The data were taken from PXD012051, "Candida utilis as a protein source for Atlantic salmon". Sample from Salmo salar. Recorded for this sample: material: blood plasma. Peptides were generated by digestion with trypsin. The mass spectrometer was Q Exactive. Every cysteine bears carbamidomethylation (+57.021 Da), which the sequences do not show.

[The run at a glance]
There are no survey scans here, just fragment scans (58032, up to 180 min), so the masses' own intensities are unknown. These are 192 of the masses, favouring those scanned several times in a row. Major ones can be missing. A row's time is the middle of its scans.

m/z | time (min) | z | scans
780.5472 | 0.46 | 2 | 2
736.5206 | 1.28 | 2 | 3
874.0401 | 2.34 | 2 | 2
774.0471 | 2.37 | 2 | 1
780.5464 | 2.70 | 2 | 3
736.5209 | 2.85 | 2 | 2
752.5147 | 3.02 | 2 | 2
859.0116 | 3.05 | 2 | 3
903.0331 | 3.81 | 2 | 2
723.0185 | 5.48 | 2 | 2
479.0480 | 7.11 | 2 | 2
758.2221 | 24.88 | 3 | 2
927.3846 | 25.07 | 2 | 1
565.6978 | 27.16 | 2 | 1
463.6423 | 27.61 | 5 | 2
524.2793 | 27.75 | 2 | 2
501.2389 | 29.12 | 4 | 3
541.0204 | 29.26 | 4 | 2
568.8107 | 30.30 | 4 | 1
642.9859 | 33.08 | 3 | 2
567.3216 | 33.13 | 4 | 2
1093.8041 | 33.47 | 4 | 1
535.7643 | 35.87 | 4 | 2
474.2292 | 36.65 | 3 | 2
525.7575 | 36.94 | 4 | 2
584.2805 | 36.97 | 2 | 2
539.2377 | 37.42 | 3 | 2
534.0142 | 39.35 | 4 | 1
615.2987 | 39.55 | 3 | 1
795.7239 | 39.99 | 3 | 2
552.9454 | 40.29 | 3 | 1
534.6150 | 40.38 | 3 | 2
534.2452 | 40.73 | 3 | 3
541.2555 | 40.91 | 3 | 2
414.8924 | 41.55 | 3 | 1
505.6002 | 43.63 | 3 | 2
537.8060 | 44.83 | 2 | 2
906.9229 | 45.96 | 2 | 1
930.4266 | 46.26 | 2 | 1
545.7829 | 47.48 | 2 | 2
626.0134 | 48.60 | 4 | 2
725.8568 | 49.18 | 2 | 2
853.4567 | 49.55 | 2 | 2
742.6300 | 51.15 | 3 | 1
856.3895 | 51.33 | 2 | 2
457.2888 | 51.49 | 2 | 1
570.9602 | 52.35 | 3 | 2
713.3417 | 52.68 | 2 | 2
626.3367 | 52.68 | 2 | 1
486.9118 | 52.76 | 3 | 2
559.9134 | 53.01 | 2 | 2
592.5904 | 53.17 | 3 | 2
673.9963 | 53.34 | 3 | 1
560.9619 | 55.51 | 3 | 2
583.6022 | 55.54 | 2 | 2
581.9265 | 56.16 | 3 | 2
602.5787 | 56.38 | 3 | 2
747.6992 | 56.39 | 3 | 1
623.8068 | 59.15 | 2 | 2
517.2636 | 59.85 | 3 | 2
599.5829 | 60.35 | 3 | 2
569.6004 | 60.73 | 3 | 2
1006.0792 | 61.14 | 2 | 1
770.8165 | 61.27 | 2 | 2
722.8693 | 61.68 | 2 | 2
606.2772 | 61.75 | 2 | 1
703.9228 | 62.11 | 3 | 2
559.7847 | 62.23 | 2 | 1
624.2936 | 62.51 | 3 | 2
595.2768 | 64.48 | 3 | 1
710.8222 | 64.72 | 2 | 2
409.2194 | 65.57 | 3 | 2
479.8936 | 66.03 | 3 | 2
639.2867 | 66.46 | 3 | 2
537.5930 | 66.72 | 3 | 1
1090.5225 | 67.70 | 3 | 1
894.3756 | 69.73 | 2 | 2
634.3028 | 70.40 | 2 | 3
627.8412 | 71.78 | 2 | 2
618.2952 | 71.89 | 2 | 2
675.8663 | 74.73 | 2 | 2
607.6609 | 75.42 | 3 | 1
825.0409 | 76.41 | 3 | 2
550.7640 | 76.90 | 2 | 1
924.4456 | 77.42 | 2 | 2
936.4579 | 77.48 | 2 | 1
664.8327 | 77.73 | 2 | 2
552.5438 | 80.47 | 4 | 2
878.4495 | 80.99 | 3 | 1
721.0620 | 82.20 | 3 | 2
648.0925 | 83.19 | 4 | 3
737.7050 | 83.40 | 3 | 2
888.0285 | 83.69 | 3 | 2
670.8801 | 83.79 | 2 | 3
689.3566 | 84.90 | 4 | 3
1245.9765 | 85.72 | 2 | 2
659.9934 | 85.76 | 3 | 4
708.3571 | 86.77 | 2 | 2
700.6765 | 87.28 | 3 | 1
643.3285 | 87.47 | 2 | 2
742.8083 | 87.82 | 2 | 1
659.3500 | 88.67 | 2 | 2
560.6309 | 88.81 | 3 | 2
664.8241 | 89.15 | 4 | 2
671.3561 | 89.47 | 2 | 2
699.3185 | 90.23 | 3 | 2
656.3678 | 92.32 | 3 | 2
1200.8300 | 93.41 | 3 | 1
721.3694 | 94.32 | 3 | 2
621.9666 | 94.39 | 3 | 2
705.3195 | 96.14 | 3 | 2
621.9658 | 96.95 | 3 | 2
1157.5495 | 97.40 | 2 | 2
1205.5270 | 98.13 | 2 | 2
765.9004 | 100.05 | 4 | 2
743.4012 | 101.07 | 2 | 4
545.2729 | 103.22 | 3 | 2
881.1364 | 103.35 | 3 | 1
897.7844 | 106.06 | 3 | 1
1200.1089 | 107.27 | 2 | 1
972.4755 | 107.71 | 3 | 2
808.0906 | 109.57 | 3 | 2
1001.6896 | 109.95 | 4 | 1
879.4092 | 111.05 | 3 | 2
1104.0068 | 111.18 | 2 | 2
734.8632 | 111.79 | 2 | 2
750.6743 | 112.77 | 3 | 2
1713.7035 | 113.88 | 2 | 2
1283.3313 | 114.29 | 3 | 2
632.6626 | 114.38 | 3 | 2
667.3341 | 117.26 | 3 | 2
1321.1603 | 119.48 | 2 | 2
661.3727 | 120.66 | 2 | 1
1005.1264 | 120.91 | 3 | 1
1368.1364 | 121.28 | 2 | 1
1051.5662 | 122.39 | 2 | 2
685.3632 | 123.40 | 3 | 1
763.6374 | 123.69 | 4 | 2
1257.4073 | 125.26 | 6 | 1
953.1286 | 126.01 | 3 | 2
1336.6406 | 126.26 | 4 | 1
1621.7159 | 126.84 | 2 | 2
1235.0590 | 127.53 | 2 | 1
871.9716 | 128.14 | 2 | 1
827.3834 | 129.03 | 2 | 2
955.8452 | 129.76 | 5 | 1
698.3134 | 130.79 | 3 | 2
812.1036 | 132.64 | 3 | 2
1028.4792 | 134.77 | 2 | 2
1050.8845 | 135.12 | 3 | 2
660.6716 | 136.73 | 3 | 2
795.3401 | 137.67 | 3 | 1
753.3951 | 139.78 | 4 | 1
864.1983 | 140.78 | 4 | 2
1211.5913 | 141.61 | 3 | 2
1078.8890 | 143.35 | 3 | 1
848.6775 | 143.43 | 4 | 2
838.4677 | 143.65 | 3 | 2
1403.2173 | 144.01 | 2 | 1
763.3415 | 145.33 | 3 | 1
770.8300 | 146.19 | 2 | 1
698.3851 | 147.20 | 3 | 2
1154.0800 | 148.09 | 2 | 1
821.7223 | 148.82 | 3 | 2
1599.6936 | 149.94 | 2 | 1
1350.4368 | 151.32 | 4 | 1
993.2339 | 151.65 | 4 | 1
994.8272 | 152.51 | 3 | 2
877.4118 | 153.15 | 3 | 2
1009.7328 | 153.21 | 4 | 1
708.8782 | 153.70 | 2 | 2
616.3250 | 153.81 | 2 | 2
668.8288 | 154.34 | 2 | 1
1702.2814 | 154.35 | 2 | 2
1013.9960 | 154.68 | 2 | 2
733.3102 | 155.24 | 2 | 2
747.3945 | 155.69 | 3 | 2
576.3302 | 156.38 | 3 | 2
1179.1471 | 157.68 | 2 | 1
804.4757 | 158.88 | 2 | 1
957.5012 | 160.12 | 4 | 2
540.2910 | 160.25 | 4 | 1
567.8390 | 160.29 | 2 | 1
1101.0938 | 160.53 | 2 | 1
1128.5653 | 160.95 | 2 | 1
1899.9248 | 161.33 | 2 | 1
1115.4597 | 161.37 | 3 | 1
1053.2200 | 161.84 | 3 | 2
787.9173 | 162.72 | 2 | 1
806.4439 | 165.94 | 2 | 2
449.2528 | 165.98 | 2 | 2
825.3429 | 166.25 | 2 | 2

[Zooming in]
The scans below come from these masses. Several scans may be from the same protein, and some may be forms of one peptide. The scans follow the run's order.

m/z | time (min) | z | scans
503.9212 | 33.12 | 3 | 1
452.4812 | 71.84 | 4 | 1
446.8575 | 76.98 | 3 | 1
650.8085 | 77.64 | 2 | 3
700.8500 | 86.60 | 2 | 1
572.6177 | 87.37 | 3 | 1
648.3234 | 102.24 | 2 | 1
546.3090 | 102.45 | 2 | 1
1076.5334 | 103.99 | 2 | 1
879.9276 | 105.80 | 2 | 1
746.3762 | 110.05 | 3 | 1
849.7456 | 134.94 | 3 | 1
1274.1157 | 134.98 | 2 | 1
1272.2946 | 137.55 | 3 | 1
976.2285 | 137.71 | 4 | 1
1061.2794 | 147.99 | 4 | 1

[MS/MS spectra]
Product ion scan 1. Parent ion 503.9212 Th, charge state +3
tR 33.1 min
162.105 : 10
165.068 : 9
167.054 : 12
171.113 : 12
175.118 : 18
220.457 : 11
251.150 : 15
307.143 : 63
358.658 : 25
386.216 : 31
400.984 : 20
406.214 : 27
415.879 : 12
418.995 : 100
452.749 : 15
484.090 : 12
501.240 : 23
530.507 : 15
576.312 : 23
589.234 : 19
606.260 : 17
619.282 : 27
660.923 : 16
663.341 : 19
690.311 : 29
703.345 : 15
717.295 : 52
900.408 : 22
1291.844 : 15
Peak identities:
- 307.143: y2
- 406.214: y3
- 576.312: y5
- 663.341: y6
- 452.749: y8(2+)
- 606.260: b5
- 589.234: b5-17
- 717.295: b6-17
- 358.658: b6-18(2+)
Likeliest peptide: QPNHEQLSAVVCK
ID confidence: fairly high

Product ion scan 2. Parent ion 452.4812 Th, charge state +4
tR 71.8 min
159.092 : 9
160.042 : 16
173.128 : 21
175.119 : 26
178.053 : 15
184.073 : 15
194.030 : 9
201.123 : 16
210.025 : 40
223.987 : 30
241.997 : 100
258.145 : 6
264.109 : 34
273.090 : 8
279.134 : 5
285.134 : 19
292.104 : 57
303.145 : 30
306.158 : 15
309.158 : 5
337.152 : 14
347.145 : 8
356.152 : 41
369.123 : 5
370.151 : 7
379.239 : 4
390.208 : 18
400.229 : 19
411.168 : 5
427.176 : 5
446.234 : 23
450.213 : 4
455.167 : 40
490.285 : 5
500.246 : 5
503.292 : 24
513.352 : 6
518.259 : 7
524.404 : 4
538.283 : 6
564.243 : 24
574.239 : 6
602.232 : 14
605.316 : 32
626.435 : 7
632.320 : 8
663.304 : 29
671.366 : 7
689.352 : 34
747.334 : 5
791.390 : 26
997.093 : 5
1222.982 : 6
Peak identities: none
Likeliest peptide: unidentified

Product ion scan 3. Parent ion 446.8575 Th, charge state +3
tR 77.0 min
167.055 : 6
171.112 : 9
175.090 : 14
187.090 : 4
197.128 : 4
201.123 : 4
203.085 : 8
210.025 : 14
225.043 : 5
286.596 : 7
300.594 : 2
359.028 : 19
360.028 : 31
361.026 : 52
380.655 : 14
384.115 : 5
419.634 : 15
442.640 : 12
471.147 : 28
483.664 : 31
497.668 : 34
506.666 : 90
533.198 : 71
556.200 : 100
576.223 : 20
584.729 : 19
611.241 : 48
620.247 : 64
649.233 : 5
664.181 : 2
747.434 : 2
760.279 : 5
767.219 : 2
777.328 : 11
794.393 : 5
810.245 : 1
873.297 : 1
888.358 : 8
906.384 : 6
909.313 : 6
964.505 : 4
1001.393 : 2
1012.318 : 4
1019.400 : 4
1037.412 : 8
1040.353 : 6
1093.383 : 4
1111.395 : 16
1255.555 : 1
Peak identities:
- 1037.412: y8
- 584.729: y9(2+)
- 620.247: y10(2+)
- 171.112: b2
- 1093.383: b9
- 888.358: y7-18
- 1019.400: y8-18
- 611.241: y10-18(2+)
Likeliest peptide: VAMMEYMAQVK, carrying a calcium ion in place of two protons (+37.947 Da) at an undetermined site
ID confidence: fairly high

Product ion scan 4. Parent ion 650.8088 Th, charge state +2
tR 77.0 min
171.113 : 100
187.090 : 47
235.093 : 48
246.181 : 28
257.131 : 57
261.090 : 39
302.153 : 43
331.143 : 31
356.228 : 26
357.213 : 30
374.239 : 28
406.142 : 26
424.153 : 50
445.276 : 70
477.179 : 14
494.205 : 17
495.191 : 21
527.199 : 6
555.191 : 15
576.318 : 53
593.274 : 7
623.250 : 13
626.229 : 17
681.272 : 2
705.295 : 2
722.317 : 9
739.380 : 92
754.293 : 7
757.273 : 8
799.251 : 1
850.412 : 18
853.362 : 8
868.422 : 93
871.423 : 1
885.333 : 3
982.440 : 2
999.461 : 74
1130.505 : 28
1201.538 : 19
Peak identities:
- 246.181: y2
- 374.239: y3
- 445.276: y4
- 576.318: y5
- 739.380: y6
- 868.422: y7
- 999.461: y8
- 1130.505: y9
- 1201.538: y10
- 171.113: b2
- 302.153: b3
- 356.228: y3-18
- 357.213: y3-17
- 850.412: y7-18
- 982.440: y8-17
- 261.090: int(ME)
- 331.143: int(MAQ)
- 406.142: int(MEY-18)
- 424.153: int(MEY)
- 494.205: int(YMAQ)
- 495.191: int(EYMA)
- 555.191: int(MMEY)
Likeliest peptide: VAMMEYMAQVK
ID confidence: high

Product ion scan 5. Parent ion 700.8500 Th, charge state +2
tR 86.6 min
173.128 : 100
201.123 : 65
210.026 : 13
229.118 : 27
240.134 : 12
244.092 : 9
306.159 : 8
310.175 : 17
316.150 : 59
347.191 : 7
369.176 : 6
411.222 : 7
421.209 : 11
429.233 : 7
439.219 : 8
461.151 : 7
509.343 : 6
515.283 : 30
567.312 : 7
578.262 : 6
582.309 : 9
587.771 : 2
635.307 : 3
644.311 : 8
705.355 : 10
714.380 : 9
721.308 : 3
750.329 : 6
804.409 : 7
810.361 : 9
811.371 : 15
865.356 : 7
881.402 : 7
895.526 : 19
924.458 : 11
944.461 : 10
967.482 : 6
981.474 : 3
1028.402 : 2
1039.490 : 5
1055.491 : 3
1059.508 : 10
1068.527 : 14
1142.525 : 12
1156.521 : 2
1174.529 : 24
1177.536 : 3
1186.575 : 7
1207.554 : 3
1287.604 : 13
Peak identities:
- 310.175: y2
- 439.219: y3
- 567.312: y4
- 714.380: y5
- 944.461: y7
- 1059.508: y8
- 1174.529: y9
- 587.771: y9(2+)
- 1287.604: y10
- 644.311: y10(2+)
- 421.209: y3-18
- 1156.521: y9-18
- 635.307: y10-18(2+)
Likeliest peptide: LLDDTEFKEYK
ID confidence: high

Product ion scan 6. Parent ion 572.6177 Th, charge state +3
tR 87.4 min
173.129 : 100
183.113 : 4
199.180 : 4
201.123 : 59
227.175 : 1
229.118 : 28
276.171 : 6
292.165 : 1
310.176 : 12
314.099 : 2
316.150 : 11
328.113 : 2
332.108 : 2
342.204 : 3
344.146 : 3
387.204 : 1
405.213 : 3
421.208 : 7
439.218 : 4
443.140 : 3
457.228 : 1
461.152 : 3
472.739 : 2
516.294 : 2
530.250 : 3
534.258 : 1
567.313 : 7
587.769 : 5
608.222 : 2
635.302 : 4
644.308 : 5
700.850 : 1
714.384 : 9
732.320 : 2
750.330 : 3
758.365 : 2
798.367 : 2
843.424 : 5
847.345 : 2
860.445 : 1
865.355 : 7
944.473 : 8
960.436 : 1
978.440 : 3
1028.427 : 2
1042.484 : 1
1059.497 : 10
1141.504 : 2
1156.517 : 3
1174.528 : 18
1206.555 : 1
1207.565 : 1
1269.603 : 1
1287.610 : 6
Against scan 5, this peptide measures about 315.15 Da heavier. The peaks in common include that scan's y4, y5, y7, y8, y9, y9(2+), y10 and y10(2+).
Peak identities:
- 310.176: y2
- 439.218: y3
- 567.313: y4
- 714.384: y5
- 843.424: y6
- 944.473: y7
- 472.739: y7(2+)
- 1059.497: y8
- 530.250: y8(2+)
- 1174.528: y9
- 587.769: y9(2+)
- 1287.610: y10
- 644.308: y10(2+)
- 700.850: y11(2+)
- 758.365: y12(2+)
- 201.123: b2
- 316.150: b3
- 292.165: y2-18
- 421.208: y3-18
- 1156.517: y9-18
- 1269.603: y10-18
- 635.302: y10-18(2+)
- 183.113: b2-18
- 173.129: a2
- 199.180: int(LL-28)
- 227.175: int(LL)
- 229.118: int(ID)
- 276.171: int(FK)
- 314.099: int(DDT-18)
- 332.108: int(DDT)
- 342.204: int(IDL)
- 344.146: int(LDD)
- 387.204: int(EFK-18)
- 405.213: int(EFK)
- 457.228: int(DLLD)
- 461.152: int(DDTE)
- 534.258: int(EFKE)
Likeliest peptide: SIDLLDDTEFKEYK
ID confidence: high

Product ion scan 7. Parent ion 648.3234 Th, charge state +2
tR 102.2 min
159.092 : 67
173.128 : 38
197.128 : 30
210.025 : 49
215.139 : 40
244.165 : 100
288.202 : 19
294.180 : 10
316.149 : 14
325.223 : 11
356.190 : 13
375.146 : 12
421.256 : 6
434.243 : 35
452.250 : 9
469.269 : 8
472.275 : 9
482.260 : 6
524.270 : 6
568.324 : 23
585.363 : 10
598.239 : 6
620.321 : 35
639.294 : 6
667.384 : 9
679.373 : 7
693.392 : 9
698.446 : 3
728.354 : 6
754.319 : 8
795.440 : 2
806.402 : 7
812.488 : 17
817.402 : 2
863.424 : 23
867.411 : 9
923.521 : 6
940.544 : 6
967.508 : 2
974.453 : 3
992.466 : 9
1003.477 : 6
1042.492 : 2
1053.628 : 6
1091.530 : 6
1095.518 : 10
Compared with scan 6, the neutral mass is about 420.20 Da lighter. Shared peaks include scan 6's b3. Moved by the same mass: that scan's y5 to 294.180 (y2 here), y7 to 524.270 (y4 here), y8 to 639.294 (y5 here), y9 to 754.319 (y6 here), y10 to 867.411 (y7 here).
Peak identities:
- 294.180: y2
- 524.270: y4
- 639.294: y5
- 754.319: y6
- 867.411: y7
- 1095.518: y9
- 316.149: b3
- 173.128: a2
Likeliest peptide: SIDLLDDTEFK
ID confidence: fairly high
Looks chimeric with: ELLQNLILDPK, 2+, precursor 648.38. Ions: y2 244.165, y4 472.275, y6 698.446, y7 812.488, y8 940.544, y9 1053.628

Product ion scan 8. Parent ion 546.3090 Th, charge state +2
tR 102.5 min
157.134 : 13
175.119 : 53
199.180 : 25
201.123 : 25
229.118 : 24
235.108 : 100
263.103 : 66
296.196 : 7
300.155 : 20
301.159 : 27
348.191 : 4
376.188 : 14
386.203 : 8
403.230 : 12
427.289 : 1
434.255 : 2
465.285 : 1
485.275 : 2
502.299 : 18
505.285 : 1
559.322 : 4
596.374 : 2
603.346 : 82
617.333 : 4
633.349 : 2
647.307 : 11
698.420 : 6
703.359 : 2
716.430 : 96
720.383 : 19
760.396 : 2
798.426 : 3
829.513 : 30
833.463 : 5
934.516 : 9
Peak identities:
- 175.119: y1
- 403.230: y3
- 502.299: y4
- 603.346: y5
- 716.430: y6
- 829.513: y7
- 263.103: b2
- 376.188: b3
- 386.203: y3-17
- 485.275: y4-17
- 698.420: y6-18
- 235.108: a2
- 348.191: a3
- 201.123: int(TV)
- 229.118: int(ID)
- 427.289: int(IITV)
Likeliest peptide: DFIITVIDR
ID confidence: high

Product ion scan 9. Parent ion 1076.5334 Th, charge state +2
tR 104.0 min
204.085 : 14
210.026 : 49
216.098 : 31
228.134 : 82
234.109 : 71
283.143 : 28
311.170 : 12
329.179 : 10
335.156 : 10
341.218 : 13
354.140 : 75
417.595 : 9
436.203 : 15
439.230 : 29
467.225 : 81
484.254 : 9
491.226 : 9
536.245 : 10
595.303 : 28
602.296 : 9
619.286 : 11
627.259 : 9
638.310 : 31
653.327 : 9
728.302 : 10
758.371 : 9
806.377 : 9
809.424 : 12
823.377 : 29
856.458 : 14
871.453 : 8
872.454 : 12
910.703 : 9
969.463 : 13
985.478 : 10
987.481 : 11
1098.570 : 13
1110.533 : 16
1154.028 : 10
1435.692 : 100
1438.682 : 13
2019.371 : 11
Peak identities:
- 234.109: y2
- 335.156: y3
- 436.203: y4
- 228.134: b2
- 341.218: b3
- 871.453: b8
- 1098.570: b10
- 216.098: y2-18
- 311.170: int(QLS-18)
- 329.179: int(QLS)
- 484.254: int(NLQQ)
- 491.226: int(QQYA)
Likeliest peptide: VQLSQSLDNLQQYAQTTSQ
ID confidence: fairly high

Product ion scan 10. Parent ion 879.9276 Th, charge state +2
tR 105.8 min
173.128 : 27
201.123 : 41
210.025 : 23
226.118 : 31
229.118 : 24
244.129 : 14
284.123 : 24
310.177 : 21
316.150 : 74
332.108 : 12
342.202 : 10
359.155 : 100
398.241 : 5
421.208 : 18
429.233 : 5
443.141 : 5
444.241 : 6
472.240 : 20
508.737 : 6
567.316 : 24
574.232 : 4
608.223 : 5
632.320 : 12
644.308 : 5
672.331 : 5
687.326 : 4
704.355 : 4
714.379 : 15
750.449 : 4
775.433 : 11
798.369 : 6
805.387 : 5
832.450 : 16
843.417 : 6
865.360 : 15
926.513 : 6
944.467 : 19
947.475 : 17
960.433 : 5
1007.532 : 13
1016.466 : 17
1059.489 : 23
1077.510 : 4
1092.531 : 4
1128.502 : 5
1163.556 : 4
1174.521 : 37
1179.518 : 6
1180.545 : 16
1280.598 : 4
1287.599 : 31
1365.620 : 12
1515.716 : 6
Relative to scan 6, this peptide measures about 43.01 Da heavier. Shared peaks include that scan's y4, y5, y6, y7, y8, y9, y10 and y10(2+). Shifted by that mass: scan 6's b2 to 244.129, b3 to 359.155.
Peak identities:
- 310.177: y2
- 567.316: y4
- 714.379: y5
- 843.417: y6
- 944.467: y7
- 1059.489: y8
- 1174.521: y9
- 1287.599: y10
- 644.308: y10(2+)
- 1515.716: y12
- 244.129: b2
- 359.155: b3
- 472.240: b4
- 421.208: y3-18
- 226.118: b2-18
- 798.369: b13-17(2+)
- 444.241: a4
- 201.123: int(ID-28)
- 229.118: int(ID)
- 332.108: int(DDT)
- 342.202: int(IDL)
Likeliest peptide: (+43.01)-SIDLLDDTEFKEYK
ID confidence: fairly high

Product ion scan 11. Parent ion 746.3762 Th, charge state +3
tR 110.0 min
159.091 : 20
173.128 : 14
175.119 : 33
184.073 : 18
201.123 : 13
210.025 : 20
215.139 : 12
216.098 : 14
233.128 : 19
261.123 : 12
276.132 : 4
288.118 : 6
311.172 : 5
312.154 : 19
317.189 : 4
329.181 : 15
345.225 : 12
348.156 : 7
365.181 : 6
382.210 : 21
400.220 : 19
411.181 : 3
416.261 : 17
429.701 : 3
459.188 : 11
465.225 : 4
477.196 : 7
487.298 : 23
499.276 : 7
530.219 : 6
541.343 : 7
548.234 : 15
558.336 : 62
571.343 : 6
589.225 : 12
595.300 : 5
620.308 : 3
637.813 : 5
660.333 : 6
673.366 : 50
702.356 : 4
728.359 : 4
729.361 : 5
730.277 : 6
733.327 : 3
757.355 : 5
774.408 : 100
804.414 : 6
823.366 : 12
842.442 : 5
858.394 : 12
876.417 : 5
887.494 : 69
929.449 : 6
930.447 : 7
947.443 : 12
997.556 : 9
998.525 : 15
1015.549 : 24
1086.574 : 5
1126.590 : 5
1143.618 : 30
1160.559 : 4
Peak identities:
- 175.119: y1
- 345.225: y3
- 416.261: y4
- 487.298: y5
- 558.336: y6
- 673.366: y7
- 774.408: y8
- 887.494: y9
- 1015.549: y10
- 1086.574: y11
- 1143.618: y12
- 216.098: b2
- 329.181: b3
- 400.220: b4
- 660.333: b6
- 876.417: b8
- 947.443: b9
- 997.556: y10-18
- 998.525: y10-17
- 499.276: y10-18(2+)
- 1126.590: y12-17
- 311.172: b3-18
- 312.154: b3-17
- 382.210: b4-18
- 729.361: b7-18
- 858.394: b8-18
- 929.449: b9-18
- 173.128: int(SL-28)
- 201.123: int(SL)
- 215.139: int(LT)
- 233.128: int(PY-28)
- 261.123: int(PY)
- 276.132: int(AFG)
- 288.118: int(SEA)
- 348.156: int(PYS)
- 477.196: int(PYSE)
- 548.234: int(PYSEA)
Likeliest peptide: QSLAPYSEAFGAQLTDAAAAVR
ID confidence: high

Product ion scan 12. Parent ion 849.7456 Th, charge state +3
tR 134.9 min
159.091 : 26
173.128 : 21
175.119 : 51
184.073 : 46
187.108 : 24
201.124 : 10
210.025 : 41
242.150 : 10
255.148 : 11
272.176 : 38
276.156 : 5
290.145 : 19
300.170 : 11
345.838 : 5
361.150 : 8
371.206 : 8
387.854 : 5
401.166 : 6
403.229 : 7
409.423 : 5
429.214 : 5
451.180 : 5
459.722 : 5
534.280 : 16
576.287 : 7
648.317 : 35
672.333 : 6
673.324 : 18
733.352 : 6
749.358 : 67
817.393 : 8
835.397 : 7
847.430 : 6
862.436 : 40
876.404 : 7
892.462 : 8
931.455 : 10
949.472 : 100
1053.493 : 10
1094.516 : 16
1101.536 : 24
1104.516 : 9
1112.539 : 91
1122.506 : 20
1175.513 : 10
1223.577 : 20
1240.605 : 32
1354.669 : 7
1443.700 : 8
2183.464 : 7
Peak identities:
- 175.119: y1
- 290.145: y2
- 403.229: y3
- 648.317: y5
- 749.358: y6
- 862.436: y7
- 949.472: y8
- 1112.539: y9
- 1240.605: y10
- 300.170: b2
- 371.206: b3
- 672.333: b6
- 835.397: b7
- 1122.506: b10
- 931.455: y8-18
- 1094.516: y9-18
- 1223.577: y10-17
- 817.393: b7-18
- 272.176: a2
- 173.128: int(SL-28)
- 201.124: int(SL)
- 242.150: int(LQ)
- 451.180: int(YTGE)
- 159.091: imm(W)
Likeliest peptide: WLAEATYTGEALQYSLTNMIDR as its M+1 isotope
ID confidence: high

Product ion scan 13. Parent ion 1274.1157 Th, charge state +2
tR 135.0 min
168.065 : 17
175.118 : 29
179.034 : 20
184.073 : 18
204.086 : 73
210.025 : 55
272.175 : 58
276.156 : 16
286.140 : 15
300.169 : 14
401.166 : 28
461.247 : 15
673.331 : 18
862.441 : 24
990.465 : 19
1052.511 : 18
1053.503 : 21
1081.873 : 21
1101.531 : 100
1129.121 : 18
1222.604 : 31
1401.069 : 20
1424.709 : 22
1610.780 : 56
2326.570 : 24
Peak identities:
- 175.118: y1
- 862.441: y7
- 1424.709: y12
- 1610.780: y14
- 300.169: b2
- 272.175: a2
Likeliest peptide: WLAEATYTGEALQYSLTNMIDR as its M+1 isotope
ID confidence: low

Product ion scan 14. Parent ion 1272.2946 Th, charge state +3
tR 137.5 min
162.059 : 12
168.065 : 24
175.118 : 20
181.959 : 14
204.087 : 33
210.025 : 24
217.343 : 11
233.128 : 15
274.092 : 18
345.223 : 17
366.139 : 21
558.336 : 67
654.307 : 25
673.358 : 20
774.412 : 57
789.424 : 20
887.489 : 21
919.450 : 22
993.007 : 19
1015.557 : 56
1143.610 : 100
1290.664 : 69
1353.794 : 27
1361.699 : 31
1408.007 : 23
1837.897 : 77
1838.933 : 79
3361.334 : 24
Relative to scan 11, this peptide measures about 1577.76 Da heavier. Shared peaks include that scan's y1, y3, y6, y7, y8, y9, y10 and y12.
Peak identities:
- 175.118: y1
- 345.223: y3
- 558.336: y6
- 673.358: y7
- 774.412: y8
- 887.489: y9
- 1015.557: y10
- 1143.610: y12
- 1290.664: y13
- 1361.699: y14
- 1837.897: y18
- 919.450: y18(2+)
- 654.307: b6-17
Likeliest peptide: QSLDNLQQYAQTTSQSLAPYSEAFGAQLTDAAAAVR
ID confidence: fairly high

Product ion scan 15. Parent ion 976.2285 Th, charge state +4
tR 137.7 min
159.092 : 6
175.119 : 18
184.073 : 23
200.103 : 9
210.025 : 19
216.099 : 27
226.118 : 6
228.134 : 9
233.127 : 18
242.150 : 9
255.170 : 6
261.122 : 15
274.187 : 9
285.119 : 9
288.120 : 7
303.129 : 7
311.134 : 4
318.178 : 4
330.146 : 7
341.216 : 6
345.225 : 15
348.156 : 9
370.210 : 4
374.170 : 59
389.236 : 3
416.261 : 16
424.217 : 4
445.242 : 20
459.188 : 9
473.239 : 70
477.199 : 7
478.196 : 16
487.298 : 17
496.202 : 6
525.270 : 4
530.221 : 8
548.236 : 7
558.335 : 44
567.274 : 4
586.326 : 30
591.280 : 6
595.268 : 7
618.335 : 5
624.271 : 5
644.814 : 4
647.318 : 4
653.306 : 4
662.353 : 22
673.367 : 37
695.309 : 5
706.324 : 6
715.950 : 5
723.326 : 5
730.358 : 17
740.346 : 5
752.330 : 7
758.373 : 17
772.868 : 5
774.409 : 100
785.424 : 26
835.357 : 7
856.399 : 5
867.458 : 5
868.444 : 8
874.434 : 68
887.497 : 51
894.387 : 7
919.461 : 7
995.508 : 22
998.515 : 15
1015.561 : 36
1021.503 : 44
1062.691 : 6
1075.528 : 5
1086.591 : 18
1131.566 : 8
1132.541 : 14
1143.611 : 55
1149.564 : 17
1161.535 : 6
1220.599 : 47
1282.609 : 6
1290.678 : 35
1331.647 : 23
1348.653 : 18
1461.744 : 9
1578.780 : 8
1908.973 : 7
Compared with scan 14, the neutral mass is about 87.02 Da heavier. Recurring here: that scan's y6, y7, y8, y9, y10, y12, y13 and y18(2+).
Peak identities:
- 175.119: y1
- 274.187: y2
- 345.225: y3
- 416.261: y4
- 487.298: y5
- 558.335: y6
- 673.367: y7
- 774.409: y8
- 887.497: y9
- 1015.561: y10
- 1086.591: y11
- 1143.611: y12
- 1290.678: y13
- 919.461: y18(2+)
- 216.099: b2
- 303.129: b3
- 758.373: b7
- 998.515: y10-17
- 285.119: b3-18
- 740.346: b7-18
- 242.150: int(AAV)
- 288.120: int(SEA)
- 330.146: int(PYS-18)
- 348.156: int(PYS)
- 370.210: int(LQQ)
- 445.242: int(LAPY)
- 477.199: int(PYSE)
- 548.236: int(PYSEA)
Likeliest peptide: SQSLDNLQQYAQTTSQSLAPYSEAFGAQLTDAAAAVR
ID confidence: high

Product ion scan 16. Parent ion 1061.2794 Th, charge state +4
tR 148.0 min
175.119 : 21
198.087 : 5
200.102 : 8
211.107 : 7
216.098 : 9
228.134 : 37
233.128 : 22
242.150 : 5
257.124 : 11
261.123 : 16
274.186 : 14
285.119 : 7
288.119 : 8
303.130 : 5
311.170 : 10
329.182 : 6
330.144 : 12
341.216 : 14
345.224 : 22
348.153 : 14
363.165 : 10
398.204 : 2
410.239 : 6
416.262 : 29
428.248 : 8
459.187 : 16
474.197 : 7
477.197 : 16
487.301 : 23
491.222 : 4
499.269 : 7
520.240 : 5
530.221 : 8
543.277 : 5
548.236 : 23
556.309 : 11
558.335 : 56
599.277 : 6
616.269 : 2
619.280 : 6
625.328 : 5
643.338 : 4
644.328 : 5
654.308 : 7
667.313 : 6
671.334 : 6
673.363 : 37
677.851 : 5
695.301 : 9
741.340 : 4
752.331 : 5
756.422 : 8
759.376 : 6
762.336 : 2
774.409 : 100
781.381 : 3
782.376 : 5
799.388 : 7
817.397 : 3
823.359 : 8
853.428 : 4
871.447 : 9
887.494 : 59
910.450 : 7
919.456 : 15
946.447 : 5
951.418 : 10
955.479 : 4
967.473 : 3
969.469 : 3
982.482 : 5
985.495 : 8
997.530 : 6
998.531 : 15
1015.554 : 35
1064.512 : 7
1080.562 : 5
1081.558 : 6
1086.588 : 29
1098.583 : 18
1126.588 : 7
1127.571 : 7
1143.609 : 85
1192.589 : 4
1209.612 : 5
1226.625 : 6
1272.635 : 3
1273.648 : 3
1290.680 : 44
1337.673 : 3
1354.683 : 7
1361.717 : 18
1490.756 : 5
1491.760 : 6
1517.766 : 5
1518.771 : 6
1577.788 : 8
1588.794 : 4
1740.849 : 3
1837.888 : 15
Compared with scan 15, the neutral mass is about 340.20 Da heavier. The peaks in common include scan 15's y7, y8, y9, y10, y11, y12, y13 and y18(2+). Shifted by that mass: that scan's b2 to 556.309 (b5 here), b3 to 643.338 (b6 here), b7 to 1098.583 (b10 here).
Peak identities:
- 175.119: y1
- 274.186: y2
- 345.224: y3
- 416.262: y4
- 487.301: y5
- 558.335: y6
- 673.363: y7
- 774.409: y8
- 887.494: y9
- 1015.554: y10
- 1086.588: y11
- 1143.609: y12
- 1290.680: y13
- 1361.717: y14
- 1490.756: y15
- 1577.788: y16
- 1740.849: y17
- 1837.888: y18
- 919.456: y18(2+)
- 228.134: b2
- 341.216: b3
- 428.248: b4
- 556.309: b5
- 643.338: b6
- 756.422: b7
- 871.447: b8
- 985.495: b9
- 1098.583: b10
- 1226.625: b11
- 1354.683: b12
- 1517.766: b13
- 1588.794: b14
- 997.530: y10-18
- 998.531: y10-17
- 499.269: y10-18(2+)
- 1126.588: y12-17
- 1273.648: y13-17
- 910.450: y18-18(2+)
- 211.107: b2-17
- 410.239: b4-18
- 625.328: b6-18
- 853.428: b8-18
- 967.473: b9-18
- 1080.562: b10-18
- 1081.558: b10-17
- 1209.612: b11-17
- 1337.673: b12-17
- 198.087: int(SQ-18)
- 200.102: int(AQ)
- 216.098: int(SQ)
- 233.128: int(PY-28)
- 242.150: int(QL)
- 257.124: int(QQ)
- 261.123: int(PY)
- 285.119: int(SQS-18)
- 288.119: int(SEA)
- 303.130: int(SQS)
- 311.170: int(QLS-18)
- 329.182: int(QLS)
- 330.144: int(PYS-18)
- 348.153: int(PYS)
- 363.165: int(QYA)
- 477.197: int(PYSE)
- 491.222: int(QQYA)
- 548.236: int(PYSEA)
- 695.301: int(PYSEAF)
- 1491.760: y15 13C
- 1518.771: b13 13C
Likeliest peptide: VQLSQSLDNLQQYAQTTSQSLAPYSEAFGAQLTDAAAAVR
ID confidence: high

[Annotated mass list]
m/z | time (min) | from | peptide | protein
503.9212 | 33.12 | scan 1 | QPNHEQLSAVVCK | col6a1
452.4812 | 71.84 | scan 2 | unknown | -
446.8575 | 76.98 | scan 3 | VAMMEYMAQVK and a calcium ion in place of two protons (+37.947 Da), position not fixed by the fragments | APOA1
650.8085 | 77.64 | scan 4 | VAMMEYMAQVK | APOA1
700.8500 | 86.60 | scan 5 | LLDDTEFKEYK | APOA1
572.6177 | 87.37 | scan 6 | SIDLLDDTEFKEYK | APOA1
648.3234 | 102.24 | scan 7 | SIDLLDDTEFK | APOA1
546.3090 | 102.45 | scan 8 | DFIITVIDR | col6a1
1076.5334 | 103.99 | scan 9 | VQLSQSLDNLQQYAQTTSQ | APOA1
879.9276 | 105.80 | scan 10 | (+43.01)-SIDLLDDTEFKEYK | APOA1
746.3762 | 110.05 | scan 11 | QSLAPYSEAFGAQLTDAAAAVR | APOA1
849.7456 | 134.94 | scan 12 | WLAEATYTGEALQYSLTNMIDR as its M+1 isotope | col6a1
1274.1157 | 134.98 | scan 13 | WLAEATYTGEALQYSLTNMIDR as its M+1 isotope (uncertain) | col6a1, if the peptide is right
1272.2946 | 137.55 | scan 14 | QSLDNLQQYAQTTSQSLAPYSEAFGAQLTDAAAAVR | APOA1
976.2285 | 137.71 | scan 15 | SQSLDNLQQYAQTTSQSLAPYSEAFGAQLTDAAAAVR | APOA1
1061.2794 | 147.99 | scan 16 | VQLSQSLDNLQQYAQTTSQSLAPYSEAFGAQLTDAAAAVR | APOA1

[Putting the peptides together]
- Scans 1, 8 and 12: 3 peptides of Collagen alpha-1(VI) chain (col6a1, A0ABM3EGZ3). These scans cover residues 644-652, 704-725 and 772-784 of its 1026 residues. Scan 13 may belong here too.
- Scans 3, 4, 5, 6, 7, 9, 10, 11, 14, 15 and 16: 9 peptides of Apolipoprotein A-I (APOA1, B5XBH3). These scans cover residues 34-44 and 50-103 of its 262 residues.